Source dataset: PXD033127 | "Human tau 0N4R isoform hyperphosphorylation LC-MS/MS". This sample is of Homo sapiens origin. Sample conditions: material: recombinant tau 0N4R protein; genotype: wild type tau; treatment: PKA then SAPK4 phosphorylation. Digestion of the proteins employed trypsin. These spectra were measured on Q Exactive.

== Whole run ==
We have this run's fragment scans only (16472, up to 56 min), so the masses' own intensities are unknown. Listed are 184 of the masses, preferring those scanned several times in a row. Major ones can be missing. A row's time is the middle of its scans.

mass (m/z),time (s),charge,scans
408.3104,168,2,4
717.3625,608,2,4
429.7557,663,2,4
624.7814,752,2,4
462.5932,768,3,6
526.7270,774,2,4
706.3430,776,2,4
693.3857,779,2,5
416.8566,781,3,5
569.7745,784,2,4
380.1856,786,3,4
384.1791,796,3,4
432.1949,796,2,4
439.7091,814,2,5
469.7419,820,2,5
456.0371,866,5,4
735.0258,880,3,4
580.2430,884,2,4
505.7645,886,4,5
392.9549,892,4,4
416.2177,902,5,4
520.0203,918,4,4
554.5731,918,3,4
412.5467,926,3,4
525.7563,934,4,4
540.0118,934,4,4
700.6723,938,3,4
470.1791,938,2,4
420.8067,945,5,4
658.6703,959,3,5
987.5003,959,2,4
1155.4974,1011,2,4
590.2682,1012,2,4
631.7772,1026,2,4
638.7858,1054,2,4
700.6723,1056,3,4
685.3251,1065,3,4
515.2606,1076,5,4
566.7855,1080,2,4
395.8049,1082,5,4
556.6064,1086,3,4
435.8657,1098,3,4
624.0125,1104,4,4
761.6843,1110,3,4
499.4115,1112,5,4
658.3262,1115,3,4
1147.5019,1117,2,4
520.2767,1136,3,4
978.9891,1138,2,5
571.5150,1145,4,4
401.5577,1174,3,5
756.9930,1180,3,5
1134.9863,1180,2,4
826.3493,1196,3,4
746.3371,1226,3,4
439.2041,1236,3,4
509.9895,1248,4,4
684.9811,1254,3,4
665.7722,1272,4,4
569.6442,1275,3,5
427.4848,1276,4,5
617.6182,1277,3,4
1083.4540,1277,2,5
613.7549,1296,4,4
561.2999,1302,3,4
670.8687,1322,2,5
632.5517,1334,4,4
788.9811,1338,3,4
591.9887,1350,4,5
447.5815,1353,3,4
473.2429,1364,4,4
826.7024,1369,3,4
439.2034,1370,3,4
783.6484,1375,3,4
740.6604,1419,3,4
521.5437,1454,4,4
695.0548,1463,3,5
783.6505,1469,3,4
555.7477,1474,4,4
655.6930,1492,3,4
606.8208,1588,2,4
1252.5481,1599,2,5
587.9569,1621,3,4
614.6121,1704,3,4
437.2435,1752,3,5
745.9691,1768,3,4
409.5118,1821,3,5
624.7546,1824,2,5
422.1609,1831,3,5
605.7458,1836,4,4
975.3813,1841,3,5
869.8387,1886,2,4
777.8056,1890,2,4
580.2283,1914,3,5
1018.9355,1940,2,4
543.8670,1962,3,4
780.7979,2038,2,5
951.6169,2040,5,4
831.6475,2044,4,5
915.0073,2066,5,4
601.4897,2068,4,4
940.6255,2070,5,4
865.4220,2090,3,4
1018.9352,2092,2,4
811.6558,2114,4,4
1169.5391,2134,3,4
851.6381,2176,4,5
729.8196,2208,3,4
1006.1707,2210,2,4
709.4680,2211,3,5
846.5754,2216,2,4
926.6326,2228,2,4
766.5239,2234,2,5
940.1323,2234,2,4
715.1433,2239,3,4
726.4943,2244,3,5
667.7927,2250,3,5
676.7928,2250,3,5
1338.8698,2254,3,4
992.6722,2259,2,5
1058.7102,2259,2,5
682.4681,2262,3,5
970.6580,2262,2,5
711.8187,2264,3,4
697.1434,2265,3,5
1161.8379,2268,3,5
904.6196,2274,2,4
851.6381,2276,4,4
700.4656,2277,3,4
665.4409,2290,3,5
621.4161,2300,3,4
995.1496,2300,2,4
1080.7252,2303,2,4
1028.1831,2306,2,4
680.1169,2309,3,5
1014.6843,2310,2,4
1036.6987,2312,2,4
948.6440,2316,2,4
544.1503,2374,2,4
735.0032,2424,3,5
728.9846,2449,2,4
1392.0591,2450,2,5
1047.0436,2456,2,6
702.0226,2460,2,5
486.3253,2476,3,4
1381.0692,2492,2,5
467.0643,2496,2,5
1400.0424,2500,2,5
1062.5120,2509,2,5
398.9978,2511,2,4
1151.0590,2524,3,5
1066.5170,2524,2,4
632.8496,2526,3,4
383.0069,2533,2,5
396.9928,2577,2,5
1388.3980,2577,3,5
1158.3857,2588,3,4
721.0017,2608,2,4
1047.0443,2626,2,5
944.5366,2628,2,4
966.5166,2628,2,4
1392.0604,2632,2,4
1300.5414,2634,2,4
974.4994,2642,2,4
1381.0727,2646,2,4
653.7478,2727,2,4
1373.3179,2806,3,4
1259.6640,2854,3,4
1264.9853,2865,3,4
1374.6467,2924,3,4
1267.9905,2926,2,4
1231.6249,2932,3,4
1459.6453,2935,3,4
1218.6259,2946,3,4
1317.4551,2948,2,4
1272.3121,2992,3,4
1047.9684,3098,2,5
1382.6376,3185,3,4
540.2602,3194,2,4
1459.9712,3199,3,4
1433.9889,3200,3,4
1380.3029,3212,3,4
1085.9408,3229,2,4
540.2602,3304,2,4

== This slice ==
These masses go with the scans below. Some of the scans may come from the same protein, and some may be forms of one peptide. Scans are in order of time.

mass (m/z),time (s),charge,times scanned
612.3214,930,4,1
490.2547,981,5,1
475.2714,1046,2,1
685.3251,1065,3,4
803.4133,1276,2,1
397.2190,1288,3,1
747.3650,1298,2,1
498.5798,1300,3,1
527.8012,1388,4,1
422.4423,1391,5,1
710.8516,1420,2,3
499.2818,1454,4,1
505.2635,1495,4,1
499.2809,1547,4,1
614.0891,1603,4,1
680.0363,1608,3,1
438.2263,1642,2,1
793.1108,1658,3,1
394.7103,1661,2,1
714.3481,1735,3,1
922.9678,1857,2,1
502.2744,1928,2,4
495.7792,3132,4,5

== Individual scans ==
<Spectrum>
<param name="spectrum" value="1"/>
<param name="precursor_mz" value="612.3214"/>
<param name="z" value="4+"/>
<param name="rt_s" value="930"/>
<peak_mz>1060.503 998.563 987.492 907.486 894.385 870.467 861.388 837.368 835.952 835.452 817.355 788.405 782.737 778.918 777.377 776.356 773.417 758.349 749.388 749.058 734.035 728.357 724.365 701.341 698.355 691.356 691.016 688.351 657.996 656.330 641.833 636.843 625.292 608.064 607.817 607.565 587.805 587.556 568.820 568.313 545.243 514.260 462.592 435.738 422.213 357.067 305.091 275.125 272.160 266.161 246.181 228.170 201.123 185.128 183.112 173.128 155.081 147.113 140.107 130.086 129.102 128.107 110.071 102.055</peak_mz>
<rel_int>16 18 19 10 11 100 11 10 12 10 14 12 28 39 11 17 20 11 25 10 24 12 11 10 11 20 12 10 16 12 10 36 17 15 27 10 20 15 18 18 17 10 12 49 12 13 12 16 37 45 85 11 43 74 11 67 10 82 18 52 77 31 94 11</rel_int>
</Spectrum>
Proposed peptide: VTSK[+57.0215]C[+57.0215]GSLGNIHHKPGGGQVEVK 70%; something unlisted 30%
Interpreted peaks:
  147.113 y_1
  246.181 y_2
  773.417 y_8
  870.467 y_9
  435.738 y_9^2
  998.563 y_10
  568.313 y_11^2
  636.843 y_12^2
  462.592 y_13^3
  778.918 y_15^2
  835.452 y_16^2
  907.486 y_18^2
  987.492 y_19^2
  749.388 y_21^3
  587.556 y_22^4
  201.123 b_2
  656.330 b_12^2
  691.356 b_20^3
  129.102 y_1-18
  130.086 y_1-17
  228.170 y_2-18
  183.112 b_2-18
  173.128 a_2
  607.817 prec-18^4
  608.064 prec-17^4
  155.081 internal-PG
  266.161 internal-HK
  275.125 internal-HH
  305.091 internal-C[+57.0215]GS
  422.213 internal-GNIH
  102.055 immonium E
  110.071 immonium H
  587.805 y_22^4 isotope
  835.952 y_16^2 isotope

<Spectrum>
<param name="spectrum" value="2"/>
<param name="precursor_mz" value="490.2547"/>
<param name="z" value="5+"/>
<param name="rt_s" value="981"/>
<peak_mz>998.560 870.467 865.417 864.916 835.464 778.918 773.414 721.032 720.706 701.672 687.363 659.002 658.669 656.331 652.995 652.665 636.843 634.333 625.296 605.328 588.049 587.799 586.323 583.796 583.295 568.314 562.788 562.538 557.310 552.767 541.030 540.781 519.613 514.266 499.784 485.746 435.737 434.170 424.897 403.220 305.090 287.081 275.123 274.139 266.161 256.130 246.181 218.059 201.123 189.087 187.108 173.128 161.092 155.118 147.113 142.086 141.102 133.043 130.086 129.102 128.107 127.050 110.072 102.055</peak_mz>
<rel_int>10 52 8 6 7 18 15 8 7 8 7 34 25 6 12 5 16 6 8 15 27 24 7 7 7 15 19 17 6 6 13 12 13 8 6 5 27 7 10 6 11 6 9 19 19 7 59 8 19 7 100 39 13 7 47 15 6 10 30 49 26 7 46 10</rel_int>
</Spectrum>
Proposed peptide: VTSK[+58.0055]C[+57.0215]GSLGNIHHKPGGGQVEVK 70%; something unlisted 30%
Interpreted peaks:
  147.113 y_1
  246.181 y_2
  773.414 y_8
  870.467 y_9
  435.737 y_9^2
  998.560 y_10
  499.784 y_10^2
  568.314 y_11^2
  636.843 y_12^2
  424.897 y_12^3
  778.918 y_15^2
  519.613 y_15^3
  835.464 y_16^2
  557.310 y_16^3
  586.323 y_17^3
  605.328 y_18^3
  720.706 y_20^3
  201.123 b_2
  129.102 y_1-18
  130.086 y_1-17
  173.128 a_2
  161.092 internal-TS-28
  189.087 internal-TS
  218.059 internal-C[+57.0215]G
  256.130 internal-SK[+58.0055]-18
  266.161 internal-HK
  274.139 internal-SK[+58.0055]
  275.123 internal-HH
  287.081 internal-C[+57.0215]GS-18
  305.090 internal-C[+57.0215]GS
  403.220 internal-HHK
  434.170 internal-SK[+58.0055]C[+57.0215]
  102.055 immonium E
  110.072 immonium H
  133.043 immonium C(cam)

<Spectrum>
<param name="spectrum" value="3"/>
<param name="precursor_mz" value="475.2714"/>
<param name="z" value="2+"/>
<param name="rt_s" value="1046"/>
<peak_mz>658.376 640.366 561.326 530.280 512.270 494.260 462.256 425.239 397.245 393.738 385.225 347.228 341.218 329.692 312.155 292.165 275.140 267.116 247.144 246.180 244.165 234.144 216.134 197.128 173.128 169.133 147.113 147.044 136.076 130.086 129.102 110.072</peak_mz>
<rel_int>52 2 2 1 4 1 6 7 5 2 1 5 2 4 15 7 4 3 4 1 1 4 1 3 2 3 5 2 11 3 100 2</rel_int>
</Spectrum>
Proposed peptide: YKPVDLSK 99%
Interpreted peaks:
  147.113 y_1
  234.144 y_2
  347.228 y_3
  462.256 y_4
  561.326 y_5
  658.376 y_6
  329.692 y_6^2
  393.738 y_7^2
  292.165 b_2
  129.102 y_1-18
  130.086 y_1-17
  216.134 y_2-18
  640.366 y_6-18
  385.225 y_7-17^2
  275.140 b_2-17
  169.133 internal-PV-28
  197.128 internal-PV
  312.155 internal-PVD
  425.239 internal-PVDL
  512.270 internal-PVDLS
  136.076 immonium Y

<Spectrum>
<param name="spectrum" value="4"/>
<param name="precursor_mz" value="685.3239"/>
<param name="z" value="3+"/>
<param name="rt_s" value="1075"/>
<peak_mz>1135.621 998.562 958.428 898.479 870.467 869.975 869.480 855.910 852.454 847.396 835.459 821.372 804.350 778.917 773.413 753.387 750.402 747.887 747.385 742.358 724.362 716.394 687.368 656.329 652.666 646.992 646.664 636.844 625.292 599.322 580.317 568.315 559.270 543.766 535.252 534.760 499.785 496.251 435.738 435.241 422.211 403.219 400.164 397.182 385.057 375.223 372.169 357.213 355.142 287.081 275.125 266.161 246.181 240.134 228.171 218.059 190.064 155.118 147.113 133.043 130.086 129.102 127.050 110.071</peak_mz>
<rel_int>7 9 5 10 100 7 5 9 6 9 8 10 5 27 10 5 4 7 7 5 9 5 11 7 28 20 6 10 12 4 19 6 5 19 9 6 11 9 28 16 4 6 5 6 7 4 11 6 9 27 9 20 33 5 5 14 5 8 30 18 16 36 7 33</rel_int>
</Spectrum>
Proposed peptide: C[+57.0215]GS[+79.9663]LGNIHHKPGGGQVEVK 99%
Interpreted peaks:
  147.113 y_1
  246.181 y_2
  375.223 y_3
  716.394 y_7
  773.413 y_8
  870.467 y_9
  435.738 y_9^2
  998.562 y_10
  499.785 y_10^2
  1135.621 y_11
  568.315 y_11^2
  636.844 y_12^2
  750.402 y_14^2
  778.917 y_15^2
  835.459 y_16^2
  218.059 b_2
  385.057 b_3
  129.102 y_1-18
  130.086 y_1-17
  228.171 y_2-18
  357.213 y_3-18
  852.454 y_9-18
  869.975 y_17-98^2
  898.479 y_18-98^2
  287.081 b_3-98
  400.164 b_4-98
  821.372 b_8-98
  958.428 b_9-98
  543.766 b_10-98^2
  855.910 b_17-98^2
  133.043 a_1
  190.064 a_2
  652.666 prec-98^3
  266.161 internal-HK
  275.125 internal-HH
  397.182 internal-PGGGQ
  403.219 internal-HHK
  422.211 internal-GNIH
  496.251 internal-PGGGQV
  110.071 immonium H

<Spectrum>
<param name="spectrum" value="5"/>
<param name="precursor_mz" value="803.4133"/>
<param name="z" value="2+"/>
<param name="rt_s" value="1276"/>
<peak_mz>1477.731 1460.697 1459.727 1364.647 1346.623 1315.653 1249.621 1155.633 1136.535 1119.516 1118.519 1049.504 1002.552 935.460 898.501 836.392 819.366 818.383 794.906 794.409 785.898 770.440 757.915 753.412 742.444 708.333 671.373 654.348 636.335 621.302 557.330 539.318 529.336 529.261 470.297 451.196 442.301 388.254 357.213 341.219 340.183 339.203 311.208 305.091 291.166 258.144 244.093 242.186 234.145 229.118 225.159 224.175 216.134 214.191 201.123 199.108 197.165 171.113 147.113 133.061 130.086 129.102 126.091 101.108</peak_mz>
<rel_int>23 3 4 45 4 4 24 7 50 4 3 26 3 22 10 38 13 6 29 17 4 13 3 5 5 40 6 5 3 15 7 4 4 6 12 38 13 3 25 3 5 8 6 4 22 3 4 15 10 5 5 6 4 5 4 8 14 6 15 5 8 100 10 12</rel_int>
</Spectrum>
Proposed peptide: KLDLSNVQSK[+42.0106]C[+57.0215]GSK 90%
Interpreted peaks:
  147.113 y_1
  234.145 y_2
  291.166 y_3
  451.196 y_4
  621.302 y_5
  708.333 y_6
  836.392 y_7
  935.460 y_8
  1049.504 y_9
  1136.535 y_10
  1249.621 y_11
  1364.647 y_12
  1477.731 y_13
  242.186 b_2
  357.213 b_3
  470.297 b_4
  557.330 b_5
  671.373 b_6
  770.440 b_7
  898.501 b_8
  1155.633 b_10
  1459.727 b_13
  129.102 y_1-18
  130.086 y_1-17
  216.134 y_2-18
  818.383 y_7-18
  819.366 y_7-17
  1118.519 y_10-18
  1119.516 y_10-17
  1460.697 y_13-17
  224.175 b_2-18
  225.159 b_2-17
  339.203 b_3-18
  340.183 b_3-17
  539.318 b_5-18
  654.348 b_6-17
  753.412 b_7-17
  101.108 a_1
  214.191 a_2
  442.301 a_4
  529.336 a_5
  742.444 a_7
  794.409 prec-18^2
  794.906 prec-17^2
  201.123 internal-LS
  229.118 internal-LD
  258.144 internal-SK[+42.0106]
  305.091 internal-C[+57.0215]GS
  126.091 immonium K(ac)-17

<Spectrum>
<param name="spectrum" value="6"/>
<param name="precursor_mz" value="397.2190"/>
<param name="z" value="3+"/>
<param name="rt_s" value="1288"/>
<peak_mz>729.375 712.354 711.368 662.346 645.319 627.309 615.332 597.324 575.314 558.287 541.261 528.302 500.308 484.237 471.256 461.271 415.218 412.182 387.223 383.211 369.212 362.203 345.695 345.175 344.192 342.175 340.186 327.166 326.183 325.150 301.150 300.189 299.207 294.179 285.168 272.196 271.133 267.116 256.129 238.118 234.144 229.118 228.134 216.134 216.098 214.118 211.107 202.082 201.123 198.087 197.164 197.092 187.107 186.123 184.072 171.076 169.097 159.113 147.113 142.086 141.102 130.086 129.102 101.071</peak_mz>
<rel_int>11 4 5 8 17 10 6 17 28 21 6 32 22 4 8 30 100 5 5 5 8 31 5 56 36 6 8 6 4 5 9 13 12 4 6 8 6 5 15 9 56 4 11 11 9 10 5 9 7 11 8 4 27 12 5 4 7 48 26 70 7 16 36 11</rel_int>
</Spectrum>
Proposed peptide: K[+58.0055]LDLSNVQSK 75%; something unlisted 25%
Interpreted peaks:
  147.113 y_1
  234.144 y_2
  362.203 y_3
  461.271 y_4
  575.314 y_5
  662.346 y_6
  300.189 b_2
  415.218 b_3
  528.302 b_4
  615.332 b_5
  729.375 b_6
  129.102 y_1-18
  130.086 y_1-17
  216.134 y_2-18
  344.192 y_3-18
  345.175 y_3-17
  558.287 y_5-17
  645.319 y_6-17
  142.086 b_2-17^2
  597.324 b_5-18
  711.368 b_6-18
  712.354 b_6-17
  159.113 a_1
  272.196 a_2
  387.223 a_3
  500.308 a_4
  184.072 internal-SN-18
  186.123 internal-NV-28
  198.087 internal-QS-18
  201.123 internal-LS
  202.082 internal-SN
  214.118 internal-NV
  216.098 internal-QS
  228.134 internal-VQ
  229.118 internal-LD
  301.150 internal-SNV
  342.175 internal-NVQ
  101.071 immonium Q

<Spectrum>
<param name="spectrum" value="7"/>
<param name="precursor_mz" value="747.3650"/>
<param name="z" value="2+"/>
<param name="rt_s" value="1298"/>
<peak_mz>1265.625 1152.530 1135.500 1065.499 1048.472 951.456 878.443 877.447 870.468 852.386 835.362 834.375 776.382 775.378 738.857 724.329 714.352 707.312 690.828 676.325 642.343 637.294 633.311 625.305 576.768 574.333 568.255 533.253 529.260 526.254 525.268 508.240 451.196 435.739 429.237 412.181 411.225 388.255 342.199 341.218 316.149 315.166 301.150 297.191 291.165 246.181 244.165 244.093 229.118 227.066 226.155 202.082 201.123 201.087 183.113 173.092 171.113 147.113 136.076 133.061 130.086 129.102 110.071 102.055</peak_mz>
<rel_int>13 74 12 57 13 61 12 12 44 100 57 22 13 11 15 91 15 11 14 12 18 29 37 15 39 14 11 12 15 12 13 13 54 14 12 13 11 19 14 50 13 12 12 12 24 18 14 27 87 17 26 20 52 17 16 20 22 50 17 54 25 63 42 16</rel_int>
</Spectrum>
Relative to scan 5, this peptide measures about 112.10 Da lighter. Recurring here: that scan's y_1, y_3 and y_4.
Proposed peptide: LDLSNVQSK[+58.0055]C[+57.0215]GSK 75%; something unlisted 25%
Interpreted peaks:
  147.113 y_1
  291.165 y_3
  451.196 y_4
  637.294 y_5
  724.329 y_6
  852.386 y_7
  951.456 y_8
  1065.499 y_9
  533.253 y_9^2
  1152.530 y_10
  576.768 y_10^2
  1265.625 y_11
  633.311 y_11^2
  690.828 y_12^2
  229.118 b_2
  342.199 b_3
  429.237 b_4
  642.343 b_6
  129.102 y_1-18
  130.086 y_1-17
  834.375 y_7-18
  835.362 y_7-17
  1048.472 y_9-17
  1135.500 y_10-17
  568.255 y_10-17^2
  411.225 b_4-18
  525.268 b_5-18
  526.254 b_5-17
  201.123 a_2
  738.857 prec-17^2
  202.082 internal-SN
  301.150 internal-SNV
  315.166 internal-LSN
  316.149 internal-DLS

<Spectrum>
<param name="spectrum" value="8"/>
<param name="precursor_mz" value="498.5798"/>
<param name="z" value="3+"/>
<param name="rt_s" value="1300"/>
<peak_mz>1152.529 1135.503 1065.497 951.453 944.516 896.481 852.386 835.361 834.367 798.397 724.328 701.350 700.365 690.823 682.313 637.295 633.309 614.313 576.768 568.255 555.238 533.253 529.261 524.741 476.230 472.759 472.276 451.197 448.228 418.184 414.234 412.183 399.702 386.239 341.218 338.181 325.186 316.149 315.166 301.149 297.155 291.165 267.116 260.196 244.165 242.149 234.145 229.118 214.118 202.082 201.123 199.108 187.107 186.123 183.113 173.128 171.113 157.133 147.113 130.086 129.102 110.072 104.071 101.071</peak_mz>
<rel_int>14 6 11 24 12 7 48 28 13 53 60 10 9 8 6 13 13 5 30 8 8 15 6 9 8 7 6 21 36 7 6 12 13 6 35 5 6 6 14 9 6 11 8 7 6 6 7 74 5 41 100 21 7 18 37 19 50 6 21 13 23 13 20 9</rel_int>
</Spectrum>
Relative to scan 5, this peptide measures about 112.09 Da lighter. Recurring here: that scan's y_1, y_2, y_3 and y_4.
Proposed peptide: LDLSNVQSK[+58.0055]C[+57.0215]GSK 75%; something unlisted 25%
Interpreted peaks:
  147.113 y_1
  234.145 y_2
  291.165 y_3
  451.197 y_4
  637.295 y_5
  724.328 y_6
  852.386 y_7
  951.453 y_8
  476.230 y_8^2
  1065.497 y_9
  533.253 y_9^2
  1152.529 y_10
  576.768 y_10^2
  633.309 y_11^2
  690.823 y_12^2
  229.118 b_2
  129.102 y_1-18
  130.086 y_1-17
  835.361 y_7-17
  418.184 y_7-17^2
  524.741 y_9-17^2
  1135.503 y_10-17
  568.255 y_10-17^2
  682.313 y_12-17^2
  201.123 a_2
  186.123 internal-NV-28
  202.082 internal-SN
  214.118 internal-NV
  297.155 internal-LSN-18
  301.149 internal-SNV
  315.166 internal-LSN
  316.149 internal-DLS
  414.234 internal-LSNV
  101.071 immonium Q

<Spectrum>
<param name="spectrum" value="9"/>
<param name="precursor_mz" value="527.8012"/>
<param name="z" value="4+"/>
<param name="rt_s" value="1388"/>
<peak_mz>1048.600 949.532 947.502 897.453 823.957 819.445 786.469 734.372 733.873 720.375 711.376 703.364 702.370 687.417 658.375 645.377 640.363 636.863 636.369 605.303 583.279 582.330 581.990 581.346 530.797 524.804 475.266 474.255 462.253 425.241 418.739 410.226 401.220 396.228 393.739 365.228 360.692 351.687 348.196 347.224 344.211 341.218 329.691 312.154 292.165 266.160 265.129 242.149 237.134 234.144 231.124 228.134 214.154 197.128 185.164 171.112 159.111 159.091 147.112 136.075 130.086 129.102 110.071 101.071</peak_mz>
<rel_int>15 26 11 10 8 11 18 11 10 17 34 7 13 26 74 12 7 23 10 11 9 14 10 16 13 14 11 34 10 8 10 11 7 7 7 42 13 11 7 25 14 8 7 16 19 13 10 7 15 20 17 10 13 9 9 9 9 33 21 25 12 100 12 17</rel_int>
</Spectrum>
Against scan 3, the neutral mass is about 1158.65 Da heavier. Shared peaks include that scan's y_1, y_2, y_3, y_4, y_6, y_6^2 and y_7^2.
Proposed peptide: KHVPGGGSVQIVYKPVDLSK 99%
Interpreted peaks:
  147.112 y_1
  234.144 y_2
  347.224 y_3
  462.253 y_4
  658.375 y_6
  329.691 y_6^2
  786.469 y_7
  393.739 y_7^2
  949.532 y_8
  475.266 y_8^2
  1048.600 y_9
  524.804 y_9^2
  581.346 y_10^2
  645.377 y_11^2
  581.990 y_17^3
  266.160 b_2
  365.228 b_3
  720.375 b_8
  360.692 b_8^2
  819.445 b_9
  410.226 b_9^2
  947.502 b_10
  474.255 b_10^2
  530.797 b_11^2
  129.102 y_1-18
  130.086 y_1-17
  640.363 y_6-18
  636.369 y_11-18^2
  636.863 y_11-17^2
  702.370 b_8-18
  351.687 b_8-18^2
  401.220 b_9-18^2
  197.128 internal-VP
  214.154 internal-QI-28
  228.134 internal-VQ
  237.134 internal-HV
  242.149 internal-QI
  292.165 internal-YK
  312.154 internal-PVD
  341.218 internal-VQI
  425.241 internal-PVDL
  101.071 immonium Q
  110.071 immonium H
  136.075 immonium Y
  582.330 y_17^3 isotope

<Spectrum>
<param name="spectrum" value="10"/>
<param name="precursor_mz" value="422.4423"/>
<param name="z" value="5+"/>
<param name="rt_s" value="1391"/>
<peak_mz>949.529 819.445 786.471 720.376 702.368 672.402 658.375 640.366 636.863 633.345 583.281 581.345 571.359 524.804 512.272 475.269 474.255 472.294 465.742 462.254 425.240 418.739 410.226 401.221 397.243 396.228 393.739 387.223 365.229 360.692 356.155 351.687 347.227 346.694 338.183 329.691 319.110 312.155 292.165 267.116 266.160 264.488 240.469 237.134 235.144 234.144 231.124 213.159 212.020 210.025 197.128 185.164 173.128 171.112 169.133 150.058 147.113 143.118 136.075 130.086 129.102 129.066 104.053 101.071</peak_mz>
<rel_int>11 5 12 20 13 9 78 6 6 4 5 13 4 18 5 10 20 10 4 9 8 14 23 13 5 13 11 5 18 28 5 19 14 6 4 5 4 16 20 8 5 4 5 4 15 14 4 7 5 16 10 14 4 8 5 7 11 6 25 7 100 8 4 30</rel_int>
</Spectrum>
Same neutral mass as scan 9, at another charge and at about the same time. Shared peaks include that scan's y_6, y_6^2, y_7, y_7^2, y_8, y_8^2, y_9^2 and y_10^2.
Proposed peptide: KHVPGGGSVQIVYKPVDLSK 99%
Interpreted peaks:
  147.113 y_1
  234.144 y_2
  347.227 y_3
  462.254 y_4
  658.375 y_6
  329.691 y_6^2
  786.471 y_7
  393.739 y_7^2
  949.529 y_8
  475.269 y_8^2
  524.804 y_9^2
  581.345 y_10^2
  266.160 b_2
  365.229 b_3
  633.345 b_7
  720.376 b_8
  360.692 b_8^2
  819.445 b_9
  410.226 b_9^2
  474.255 b_10^2
  387.223 b_12^3
  129.102 y_1-18
  130.086 y_1-17
  640.366 y_6-18
  636.863 y_11-17^2
  702.368 b_8-18
  351.687 b_8-18^2
  401.221 b_9-18^2
  465.742 b_10-17^2
  169.133 internal-VP-28
  185.164 internal-IV-28
  197.128 internal-VP
  213.159 internal-IV
  237.134 internal-HV
  292.165 internal-YK
  312.155 internal-PVD
  356.155 internal-PGGGS
  425.240 internal-PVDL
  512.272 internal-PVDLS
  101.071 immonium Q
  136.075 immonium Y

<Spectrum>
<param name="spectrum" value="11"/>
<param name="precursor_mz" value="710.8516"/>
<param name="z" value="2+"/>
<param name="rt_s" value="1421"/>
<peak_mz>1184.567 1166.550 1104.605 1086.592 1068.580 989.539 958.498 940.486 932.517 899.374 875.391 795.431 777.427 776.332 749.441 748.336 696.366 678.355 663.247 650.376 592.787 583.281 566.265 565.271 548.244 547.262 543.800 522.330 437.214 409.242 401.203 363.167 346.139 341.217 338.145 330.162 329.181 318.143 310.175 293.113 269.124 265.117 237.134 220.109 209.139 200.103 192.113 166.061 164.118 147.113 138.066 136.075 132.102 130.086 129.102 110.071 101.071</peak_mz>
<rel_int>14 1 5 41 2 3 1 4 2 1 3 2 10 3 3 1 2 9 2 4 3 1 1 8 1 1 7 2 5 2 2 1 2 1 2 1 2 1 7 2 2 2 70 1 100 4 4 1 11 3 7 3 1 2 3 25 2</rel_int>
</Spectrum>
Proposed peptide: HVPGGGS[+79.9663]VQIVYK 99%
Interpreted peaks:
  147.113 y_1
  310.175 y_2
  409.242 y_3
  522.330 y_4
  1184.567 y_11
  592.787 y_11^2
  237.134 b_2
  899.374 b_9
  129.102 y_1-18
  130.086 y_1-17
  932.517 y_9-98
  989.539 y_10-98
  1086.592 y_11-98
  1166.550 y_11-18
  543.800 y_11-98^2
  401.203 b_9-98^2
  547.262 b_11-18^2
  209.139 a_2
  269.124 internal-PGGG
  341.217 internal-VQI
  101.071 immonium Q
  110.071 immonium H
  136.075 immonium Y

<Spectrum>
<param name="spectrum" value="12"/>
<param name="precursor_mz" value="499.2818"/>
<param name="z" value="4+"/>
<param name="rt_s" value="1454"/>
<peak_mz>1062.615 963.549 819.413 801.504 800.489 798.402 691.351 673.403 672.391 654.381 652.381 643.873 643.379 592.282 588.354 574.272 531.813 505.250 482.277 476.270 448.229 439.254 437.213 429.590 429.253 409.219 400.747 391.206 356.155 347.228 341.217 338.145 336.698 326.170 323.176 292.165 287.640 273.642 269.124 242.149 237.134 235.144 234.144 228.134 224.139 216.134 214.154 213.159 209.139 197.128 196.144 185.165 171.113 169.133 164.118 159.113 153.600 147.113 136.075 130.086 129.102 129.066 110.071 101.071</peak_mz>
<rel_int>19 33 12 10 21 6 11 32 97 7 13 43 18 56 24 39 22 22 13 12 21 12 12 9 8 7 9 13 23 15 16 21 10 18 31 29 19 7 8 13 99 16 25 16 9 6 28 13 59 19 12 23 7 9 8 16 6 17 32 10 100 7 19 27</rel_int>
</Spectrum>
Proposed peptide: none found

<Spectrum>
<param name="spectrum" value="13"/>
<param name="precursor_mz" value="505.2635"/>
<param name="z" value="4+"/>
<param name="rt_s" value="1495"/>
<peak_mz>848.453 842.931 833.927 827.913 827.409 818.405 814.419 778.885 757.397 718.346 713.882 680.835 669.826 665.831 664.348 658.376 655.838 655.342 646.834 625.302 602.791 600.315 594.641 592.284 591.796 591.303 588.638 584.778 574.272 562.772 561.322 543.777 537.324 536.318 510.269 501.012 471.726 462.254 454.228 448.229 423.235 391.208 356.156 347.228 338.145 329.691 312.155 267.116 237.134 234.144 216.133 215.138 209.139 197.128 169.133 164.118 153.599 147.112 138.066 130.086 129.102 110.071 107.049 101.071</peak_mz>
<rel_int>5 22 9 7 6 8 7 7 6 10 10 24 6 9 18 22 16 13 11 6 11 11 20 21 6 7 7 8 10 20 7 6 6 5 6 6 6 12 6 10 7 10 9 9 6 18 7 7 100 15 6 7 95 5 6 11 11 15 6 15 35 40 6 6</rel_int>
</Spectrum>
Proposed peptide: not identified

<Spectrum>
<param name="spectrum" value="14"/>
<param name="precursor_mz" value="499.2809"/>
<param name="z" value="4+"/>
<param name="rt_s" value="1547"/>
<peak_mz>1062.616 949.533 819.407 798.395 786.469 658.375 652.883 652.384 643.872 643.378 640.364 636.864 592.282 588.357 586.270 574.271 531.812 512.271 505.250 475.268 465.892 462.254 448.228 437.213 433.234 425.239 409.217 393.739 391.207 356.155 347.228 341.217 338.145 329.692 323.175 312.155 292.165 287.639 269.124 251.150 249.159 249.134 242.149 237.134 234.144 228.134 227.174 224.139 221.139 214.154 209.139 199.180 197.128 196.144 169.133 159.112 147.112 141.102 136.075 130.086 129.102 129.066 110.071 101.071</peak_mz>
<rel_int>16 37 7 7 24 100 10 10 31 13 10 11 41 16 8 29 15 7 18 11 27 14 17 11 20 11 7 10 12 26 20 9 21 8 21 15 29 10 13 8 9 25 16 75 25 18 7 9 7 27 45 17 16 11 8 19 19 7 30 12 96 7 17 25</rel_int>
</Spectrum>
Proposed peptide: unidentified

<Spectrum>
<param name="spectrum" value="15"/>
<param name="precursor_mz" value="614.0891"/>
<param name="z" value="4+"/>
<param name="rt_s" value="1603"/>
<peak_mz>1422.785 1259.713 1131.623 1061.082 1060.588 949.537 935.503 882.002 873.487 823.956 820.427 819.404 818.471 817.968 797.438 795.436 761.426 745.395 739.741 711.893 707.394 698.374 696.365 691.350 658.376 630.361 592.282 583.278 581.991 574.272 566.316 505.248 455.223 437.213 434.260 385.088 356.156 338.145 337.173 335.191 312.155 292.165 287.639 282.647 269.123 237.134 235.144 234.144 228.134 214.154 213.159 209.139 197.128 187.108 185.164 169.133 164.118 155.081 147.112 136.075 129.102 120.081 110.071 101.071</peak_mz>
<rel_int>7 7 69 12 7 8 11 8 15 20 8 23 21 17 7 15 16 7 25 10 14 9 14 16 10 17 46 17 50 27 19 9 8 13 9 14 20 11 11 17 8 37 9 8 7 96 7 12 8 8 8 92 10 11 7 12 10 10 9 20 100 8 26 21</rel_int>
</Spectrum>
Proposed peptide: HVPGGGSVQIVYKPVDLSK[+58.0055]VTSK 75%; something unlisted 25%
Interpreted peaks:
  147.112 y_1
  234.144 y_2
  335.191 y_3
  434.260 y_4
  707.394 y_6
  935.503 y_8
  1131.623 y_10
  566.316 y_10^2
  1259.713 y_11
  630.361 y_11^2
  1422.785 y_12
  711.893 y_12^2
  761.426 y_13^2
  817.968 y_14^2
  882.002 y_15^2
  1060.588 y_20^2
  739.741 y_21^3
  237.134 b_2
  505.248 b_6
  592.282 b_7
  691.350 b_8
  819.404 b_9
  129.102 y_1-18
  873.487 y_15-17^2
  574.272 b_7-18
  287.639 b_7-18^2
  337.173 b_8-18^2
  209.139 a_2
  155.081 internal-PG
  169.133 internal-VP-28
  185.164 internal-IV-28
  187.108 internal-SV
  197.128 internal-VP
  213.159 internal-IV
  228.134 internal-VQ
  269.123 internal-PGGG
  292.165 internal-YK
  312.155 internal-PVD
  356.156 internal-PGGGS
  455.223 internal-PGGGSV
  698.374 internal-PVDLSK[+58.0055]
  101.071 immonium Q
  110.071 immonium H
  136.075 immonium Y
  818.471 y_14^2 isotope
  1061.082 y_20^2 isotope

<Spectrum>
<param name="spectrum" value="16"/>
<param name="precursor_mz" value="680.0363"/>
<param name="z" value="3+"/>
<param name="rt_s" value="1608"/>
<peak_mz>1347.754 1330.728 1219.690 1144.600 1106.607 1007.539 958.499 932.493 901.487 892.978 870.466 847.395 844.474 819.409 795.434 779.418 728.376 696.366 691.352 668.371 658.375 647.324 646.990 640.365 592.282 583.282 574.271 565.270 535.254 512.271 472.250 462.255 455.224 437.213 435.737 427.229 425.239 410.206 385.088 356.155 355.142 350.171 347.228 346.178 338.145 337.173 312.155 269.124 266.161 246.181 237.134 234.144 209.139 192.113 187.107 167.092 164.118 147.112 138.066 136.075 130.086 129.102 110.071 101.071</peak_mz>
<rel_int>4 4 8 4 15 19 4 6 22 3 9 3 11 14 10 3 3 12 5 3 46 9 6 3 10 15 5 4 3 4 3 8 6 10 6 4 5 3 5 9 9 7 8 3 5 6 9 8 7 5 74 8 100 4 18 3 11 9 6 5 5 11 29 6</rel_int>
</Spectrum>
Against scan 10, the neutral mass is about 70.09 Da lighter. Shared peaks include scan 10's y_1, y_2, y_3, y_4 and y_6.
Proposed peptide: HVPGGGSVQIVYK[+58.0055]PVDLSK 75%; something unlisted 25%
Interpreted peaks:
  147.112 y_1
  234.144 y_2
  347.228 y_3
  462.255 y_4
  658.375 y_6
  844.474 y_7
  1007.539 y_8
  1106.607 y_9
  1219.690 y_10
  1347.754 y_11
  901.487 y_17^2
  237.134 b_2
  592.282 b_7
  691.352 b_8
  346.178 b_8^2
  819.409 b_9
  410.206 b_9^2
  932.493 b_10
  129.102 y_1-18
  130.086 y_1-17
  640.365 y_6-18
  1330.728 y_11-17
  892.978 y_17-17^2
  574.271 b_7-18
  337.173 b_8-18^2
  209.139 a_2
  187.107 internal-SV
  269.124 internal-PGGG
  312.155 internal-PVD
  350.171 internal-YK[+58.0055]
  356.155 internal-PGGGS
  425.239 internal-PVDL
  455.224 internal-PGGGSV
  512.271 internal-PVDLS
  101.071 immonium Q
  110.071 immonium H
  136.075 immonium Y

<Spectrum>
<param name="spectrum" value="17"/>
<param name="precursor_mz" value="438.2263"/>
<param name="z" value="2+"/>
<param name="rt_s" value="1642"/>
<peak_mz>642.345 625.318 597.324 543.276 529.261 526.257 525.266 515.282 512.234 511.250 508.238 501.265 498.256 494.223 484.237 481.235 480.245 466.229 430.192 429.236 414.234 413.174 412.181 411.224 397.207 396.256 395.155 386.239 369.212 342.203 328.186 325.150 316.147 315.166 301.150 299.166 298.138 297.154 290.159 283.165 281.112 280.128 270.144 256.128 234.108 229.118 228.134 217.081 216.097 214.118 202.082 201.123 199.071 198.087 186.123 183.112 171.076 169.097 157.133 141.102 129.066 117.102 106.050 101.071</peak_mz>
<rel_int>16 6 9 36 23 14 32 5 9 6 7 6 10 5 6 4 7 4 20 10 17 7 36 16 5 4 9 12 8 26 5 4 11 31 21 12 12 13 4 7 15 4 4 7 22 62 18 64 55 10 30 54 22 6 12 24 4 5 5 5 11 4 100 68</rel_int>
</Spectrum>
Proposed peptide: LDLSNVQS 99%
Interpreted peaks:
  106.050 y_1
  234.108 y_2
  229.118 b_2
  342.203 b_3
  429.236 b_4
  543.276 b_5
  642.345 b_6
  216.097 y_2-18
  217.081 y_2-17
  315.166 y_3-18
  316.147 y_3-17
  430.192 y_4-17
  411.224 b_4-18
  525.266 b_5-18
  625.318 b_6-17
  201.123 a_2
  515.282 a_5
  186.123 internal-NV-28
  202.082 internal-SN
  214.118 internal-NV
  228.134 internal-VQ
  301.150 internal-SNV
  414.234 internal-LSNV
  101.071 immonium Q

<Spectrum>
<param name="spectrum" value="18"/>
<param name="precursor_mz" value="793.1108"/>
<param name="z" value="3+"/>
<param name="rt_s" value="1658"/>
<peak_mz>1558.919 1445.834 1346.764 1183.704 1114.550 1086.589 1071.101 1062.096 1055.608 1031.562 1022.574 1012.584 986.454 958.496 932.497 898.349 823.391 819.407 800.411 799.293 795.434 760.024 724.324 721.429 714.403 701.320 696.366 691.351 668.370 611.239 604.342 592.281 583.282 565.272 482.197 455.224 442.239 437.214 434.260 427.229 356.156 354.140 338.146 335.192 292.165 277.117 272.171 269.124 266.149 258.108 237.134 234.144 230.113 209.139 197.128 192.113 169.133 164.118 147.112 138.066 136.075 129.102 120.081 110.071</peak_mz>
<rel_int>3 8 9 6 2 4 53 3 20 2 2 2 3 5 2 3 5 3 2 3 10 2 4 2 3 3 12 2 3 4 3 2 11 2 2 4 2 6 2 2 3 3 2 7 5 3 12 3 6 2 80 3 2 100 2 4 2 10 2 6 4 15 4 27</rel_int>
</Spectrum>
Proposed peptide: HVPGGGSVQIVYKPVDLS[-18.0106]KVTSK 45%; HVPGGGSVQIVYKPVD[-18.0106]LSKVTSK 40%; something unlisted 15%
Interpreted peaks (first sequence):
  147.112 y_1
  234.144 y_2
  335.192 y_3
  434.260 y_4
  1055.608 y_10
  1183.704 y_11
  1346.764 y_12
  1445.834 y_13
  1558.919 y_14
  1022.574 y_20^2
  1071.101 y_21^2
  714.403 y_21^3
  237.134 b_2
  592.281 b_7
  691.351 b_8
  819.407 b_9
  932.497 b_10
  1031.562 b_11
  129.102 y_1-18
  1062.096 y_21-18^2
  209.139 a_2
  169.133 internal-VP-28
  197.128 internal-VP
  269.124 internal-PGGG
  292.165 internal-YK
  356.156 internal-PGGGS
  455.224 internal-PGGGSV
  110.071 immonium H
  136.075 immonium Y

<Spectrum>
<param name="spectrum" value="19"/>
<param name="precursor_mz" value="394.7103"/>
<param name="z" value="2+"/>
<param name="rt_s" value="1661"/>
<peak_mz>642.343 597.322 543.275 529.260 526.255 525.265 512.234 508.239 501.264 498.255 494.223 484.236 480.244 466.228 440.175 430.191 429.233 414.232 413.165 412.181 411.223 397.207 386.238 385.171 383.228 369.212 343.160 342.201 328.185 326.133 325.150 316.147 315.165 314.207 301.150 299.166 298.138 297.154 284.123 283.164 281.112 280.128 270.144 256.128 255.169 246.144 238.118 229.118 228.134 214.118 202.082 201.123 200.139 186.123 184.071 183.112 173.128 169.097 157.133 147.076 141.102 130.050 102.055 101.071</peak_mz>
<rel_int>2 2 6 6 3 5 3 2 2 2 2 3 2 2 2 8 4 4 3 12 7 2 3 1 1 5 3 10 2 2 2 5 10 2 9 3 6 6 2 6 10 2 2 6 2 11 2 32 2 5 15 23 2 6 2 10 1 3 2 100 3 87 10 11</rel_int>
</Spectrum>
Compared with scan 17, the neutral mass is about 87.03 Da lighter. Recurring here: that scan's b_2, b_3, b_4, b_5 and b_6. Moved by the same mass: that scan's y_2 to 147.076 (y_1 here).
Proposed peptide: LDLSNVQ 95%
Interpreted peaks:
  147.076 y_1
  246.144 y_2
  229.118 b_2
  342.201 b_3
  429.233 b_4
  543.275 b_5
  642.343 b_6
  130.050 y_1-17
  228.134 y_2-18
  343.160 y_3-17
  430.191 y_4-17
  411.223 b_4-18
  525.265 b_5-18
  526.255 b_5-17
  201.123 a_2
  314.207 a_3
  184.071 internal-SN-18
  186.123 internal-NV-28
  202.082 internal-SN
  214.118 internal-NV
  297.154 internal-LSN-18
  298.138 internal-DLS-18
  301.150 internal-SNV
  315.165 internal-LSN
  316.147 internal-DLS
  414.232 internal-LSNV
  101.071 immonium Q

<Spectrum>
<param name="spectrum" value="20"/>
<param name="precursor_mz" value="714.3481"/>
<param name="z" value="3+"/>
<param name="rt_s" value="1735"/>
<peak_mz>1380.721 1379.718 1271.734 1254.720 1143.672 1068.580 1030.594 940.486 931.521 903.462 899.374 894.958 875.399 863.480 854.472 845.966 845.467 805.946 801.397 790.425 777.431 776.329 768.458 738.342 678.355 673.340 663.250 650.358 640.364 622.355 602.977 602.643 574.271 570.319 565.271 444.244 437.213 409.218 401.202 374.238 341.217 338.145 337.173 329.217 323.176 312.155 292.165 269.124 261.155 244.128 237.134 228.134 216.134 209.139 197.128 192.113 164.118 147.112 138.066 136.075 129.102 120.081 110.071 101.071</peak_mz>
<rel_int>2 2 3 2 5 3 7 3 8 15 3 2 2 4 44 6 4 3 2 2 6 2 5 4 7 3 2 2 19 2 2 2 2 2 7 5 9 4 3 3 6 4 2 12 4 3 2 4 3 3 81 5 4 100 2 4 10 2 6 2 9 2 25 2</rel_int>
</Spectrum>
Proposed peptide: HVPGGGS[+79.9663]VQIVYKPVDLS[+79.9663]K selected as M+1 99%
Interpreted peaks:
  147.112 y_1
  738.342 y_6
  237.134 b_2
  899.374 b_9
  129.102 y_1-18
  216.134 y_2-98
  329.217 y_3-98
  444.244 y_4-98
  640.364 y_6-98
  768.458 y_7-98
  931.521 y_8-98
  1030.594 y_9-98
  1143.672 y_10-98
  1271.734 y_11-98
  903.462 y_17-98^2
  574.271 b_7-98
  673.340 b_8-98
  337.173 b_8-98^2
  801.397 b_9-98
  401.202 b_9-98^2
  209.139 a_2
  197.128 internal-VP
  228.134 internal-VQ
  269.124 internal-PGGG
  292.165 internal-YK
  312.155 internal-PVD
  341.217 internal-VQI
  101.071 immonium Q
  110.071 immonium H
  136.075 immonium Y

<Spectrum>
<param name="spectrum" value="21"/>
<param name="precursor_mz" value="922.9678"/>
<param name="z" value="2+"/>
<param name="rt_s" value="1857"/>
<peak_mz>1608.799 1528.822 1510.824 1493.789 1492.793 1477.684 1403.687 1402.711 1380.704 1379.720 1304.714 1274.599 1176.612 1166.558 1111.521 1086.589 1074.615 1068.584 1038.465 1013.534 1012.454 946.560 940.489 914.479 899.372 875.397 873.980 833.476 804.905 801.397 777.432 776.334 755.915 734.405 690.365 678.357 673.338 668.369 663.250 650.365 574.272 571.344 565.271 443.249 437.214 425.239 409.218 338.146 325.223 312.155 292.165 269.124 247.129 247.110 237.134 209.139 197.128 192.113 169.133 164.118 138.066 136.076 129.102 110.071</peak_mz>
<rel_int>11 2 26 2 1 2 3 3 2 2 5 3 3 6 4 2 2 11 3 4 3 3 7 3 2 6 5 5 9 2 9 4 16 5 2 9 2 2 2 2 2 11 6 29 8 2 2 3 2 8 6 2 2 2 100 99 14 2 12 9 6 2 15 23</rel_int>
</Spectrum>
Relative to scan 11, this peptide measures about 424.23 Da heavier. Recurring here: that scan's b_2 and b_9. Moved by the same mass: that scan's y_1 to 571.344 (y_5 here), y_2 to 734.405 (y_6 here), y_3 to 833.476 (y_7 here), y_4 to 946.560 (y_8 here), y_11 to 1608.799 (y_15 here).
Proposed peptide: HVPGGGS[+79.9663]VQIVYKPVDL 99%
Interpreted peaks:
  247.129 y_2
  443.249 y_4
  571.344 y_5
  734.405 y_6
  833.476 y_7
  946.560 y_8
  1074.615 y_9
  1608.799 y_15
  804.905 y_15^2
  237.134 b_2
  899.372 b_9
  1012.454 b_10
  1111.521 b_11
  1274.599 b_12
  425.239 y_4-18
  650.365 y_12-98^2
  1510.824 y_15-98
  755.915 y_15-98^2
  574.272 b_7-98
  673.338 b_8-98
  801.397 b_9-98
  914.479 b_10-98
  1176.612 b_12-98
  1304.714 b_13-98
  209.139 a_2
  873.980 prec-98^2
  169.133 internal-VP-28
  197.128 internal-VP
  269.124 internal-PGGG
  292.165 internal-YK
  312.155 internal-PVD
  325.223 internal-KPV
  110.071 immonium H
  136.076 immonium Y

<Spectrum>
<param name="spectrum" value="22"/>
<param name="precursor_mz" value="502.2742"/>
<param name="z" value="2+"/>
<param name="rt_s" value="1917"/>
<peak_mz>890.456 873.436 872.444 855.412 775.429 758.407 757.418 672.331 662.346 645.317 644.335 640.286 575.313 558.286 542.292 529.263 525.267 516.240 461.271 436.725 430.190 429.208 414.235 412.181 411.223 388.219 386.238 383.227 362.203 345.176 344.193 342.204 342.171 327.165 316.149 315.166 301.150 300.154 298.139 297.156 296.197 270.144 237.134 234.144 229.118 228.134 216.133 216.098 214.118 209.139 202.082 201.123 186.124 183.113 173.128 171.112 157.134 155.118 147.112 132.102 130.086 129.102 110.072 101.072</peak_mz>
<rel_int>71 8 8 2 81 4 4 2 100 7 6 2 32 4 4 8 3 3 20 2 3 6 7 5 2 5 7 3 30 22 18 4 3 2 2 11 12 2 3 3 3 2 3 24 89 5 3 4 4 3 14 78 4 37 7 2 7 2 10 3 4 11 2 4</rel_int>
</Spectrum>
Compared with scan 17, this peptide measures about 128.10 Da heavier. Recurring here: that scan's b_2 and b_3. Moved by the same mass: that scan's y_1 to 234.144 (y_2 here), y_2 to 362.203 (y_3 here).
Proposed peptide: LDLSNVQSK 99%
Interpreted peaks:
  147.112 y_1
  234.144 y_2
  362.203 y_3
  461.271 y_4
  575.313 y_5
  662.346 y_6
  775.429 y_7
  388.219 y_7^2
  890.456 y_8
  229.118 b_2
  342.204 b_3
  129.102 y_1-18
  130.086 y_1-17
  216.133 y_2-18
  344.193 y_3-18
  345.176 y_3-17
  558.286 y_5-17
  644.335 y_6-18
  645.317 y_6-17
  757.418 y_7-18
  758.407 y_7-17
  872.444 y_8-18
  873.436 y_8-17
  436.725 y_8-18^2
  411.223 b_4-18
  525.267 b_5-18
  201.123 a_2
  186.124 internal-NV-28
  202.082 internal-SN
  214.118 internal-NV
  216.098 internal-QS
  228.134 internal-VQ
  297.156 internal-LSN-18
  298.139 internal-DLS-18
  301.150 internal-SNV
  315.166 internal-LSN
  316.149 internal-DLS
  414.235 internal-LSNV
  429.208 internal-SNVQ
  430.190 internal-DLSN
  101.072 immonium Q

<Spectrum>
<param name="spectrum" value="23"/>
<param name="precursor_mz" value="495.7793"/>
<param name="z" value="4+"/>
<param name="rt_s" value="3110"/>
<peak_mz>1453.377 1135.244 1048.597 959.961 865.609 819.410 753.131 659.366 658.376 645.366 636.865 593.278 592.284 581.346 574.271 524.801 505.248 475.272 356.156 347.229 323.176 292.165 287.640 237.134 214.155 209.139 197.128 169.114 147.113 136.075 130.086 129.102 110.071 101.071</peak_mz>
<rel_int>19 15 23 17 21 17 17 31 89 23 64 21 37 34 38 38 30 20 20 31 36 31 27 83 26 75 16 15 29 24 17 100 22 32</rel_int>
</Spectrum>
Relative to scan 10, this peptide measures about 128.09 Da lighter. The peaks in common include scan 10's y_1, y_3, y_6, y_8^2, y_9^2 and y_10^2. Shifted by that mass: scan 10's b_3 to 237.134 (b_2 here), b_7 to 505.248 (b_6 here), b_8 to 592.284 (b_7 here).
Proposed peptide: HVPGGGSVQIVYKPVDLSK 99%
Interpreted peaks:
  147.113 y_1
  347.229 y_3
  658.376 y_6
  475.272 y_8^2
  1048.597 y_9
  524.801 y_9^2
  581.346 y_10^2
  237.134 b_2
  505.248 b_6
  592.284 b_7
  819.410 b_9
  129.102 y_1-18
  130.086 y_1-17
  636.865 y_11-17^2
  574.271 b_7-18
  287.640 b_7-18^2
  209.139 a_2
  197.128 internal-VP
  292.165 internal-YK
  356.156 internal-PGGGS
  101.071 immonium Q
  110.071 immonium H
  136.075 immonium Y

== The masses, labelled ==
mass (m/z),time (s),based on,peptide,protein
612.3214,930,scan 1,VTSK[+57.0215]C[+57.0215]GSLGNIHHKPGGGQVEVK (uncertain),"MAPT, if the peptide is right"
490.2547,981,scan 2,VTSK[+58.0055]C[+57.0215]GSLGNIHHKPGGGQVEVK (uncertain),"MAPT, if the peptide is right"
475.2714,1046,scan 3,YKPVDLSK,MAPT
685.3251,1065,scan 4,C[+57.0215]GS[+79.9663]LGNIHHKPGGGQVEVK,MAPT
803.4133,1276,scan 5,KLDLSNVQSK[+42.0106]C[+57.0215]GSK,MAPT
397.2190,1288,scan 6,K[+58.0055]LDLSNVQSK (uncertain),"MAPT, if the peptide is right"
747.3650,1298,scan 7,LDLSNVQSK[+58.0055]C[+57.0215]GSK (uncertain),"MAPT, if the peptide is right"
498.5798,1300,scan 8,LDLSNVQSK[+58.0055]C[+57.0215]GSK (uncertain),"MAPT, if the peptide is right"
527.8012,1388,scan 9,KHVPGGGSVQIVYKPVDLSK,MAPT
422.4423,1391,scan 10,KHVPGGGSVQIVYKPVDLSK,MAPT
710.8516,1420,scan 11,HVPGGGS[+79.9663]VQIVYK,MAPT
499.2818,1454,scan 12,unknown,-
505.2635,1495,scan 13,unknown,-
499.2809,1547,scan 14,unknown,-
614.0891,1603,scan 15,HVPGGGSVQIVYKPVDLSK[+58.0055]VTSK (uncertain),"MAPT, if the peptide is right"
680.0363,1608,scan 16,HVPGGGSVQIVYK[+58.0055]PVDLSK (uncertain),"MAPT, if the peptide is right"
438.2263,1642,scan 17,LDLSNVQS,MAPT
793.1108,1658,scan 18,HVPGGGSVQIVYKPVDLS[-18.0106]KVTSK (site uncertain),MAPT
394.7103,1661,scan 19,LDLSNVQ,MAPT
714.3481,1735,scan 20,HVPGGGS[+79.9663]VQIVYKPVDLS[+79.9663]K selected as M+1,MAPT
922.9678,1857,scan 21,HVPGGGS[+79.9663]VQIVYKPVDL,MAPT
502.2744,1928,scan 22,LDLSNVQSK,MAPT
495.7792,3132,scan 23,HVPGGGSVQIVYKPVDLSK,MAPT

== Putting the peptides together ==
- Scans 3, 4, 5, 9, 10, 11, 17, 18, 19, 20, 21, 22 and 23: 11 peptides of Microtubule-associated protein tau (MAPT, P10636). These scans cover residues 598-611 and 615-657 of its 758 residues. Scans 1, 2, 6, 7, 8, 15 and 16 may belong here too.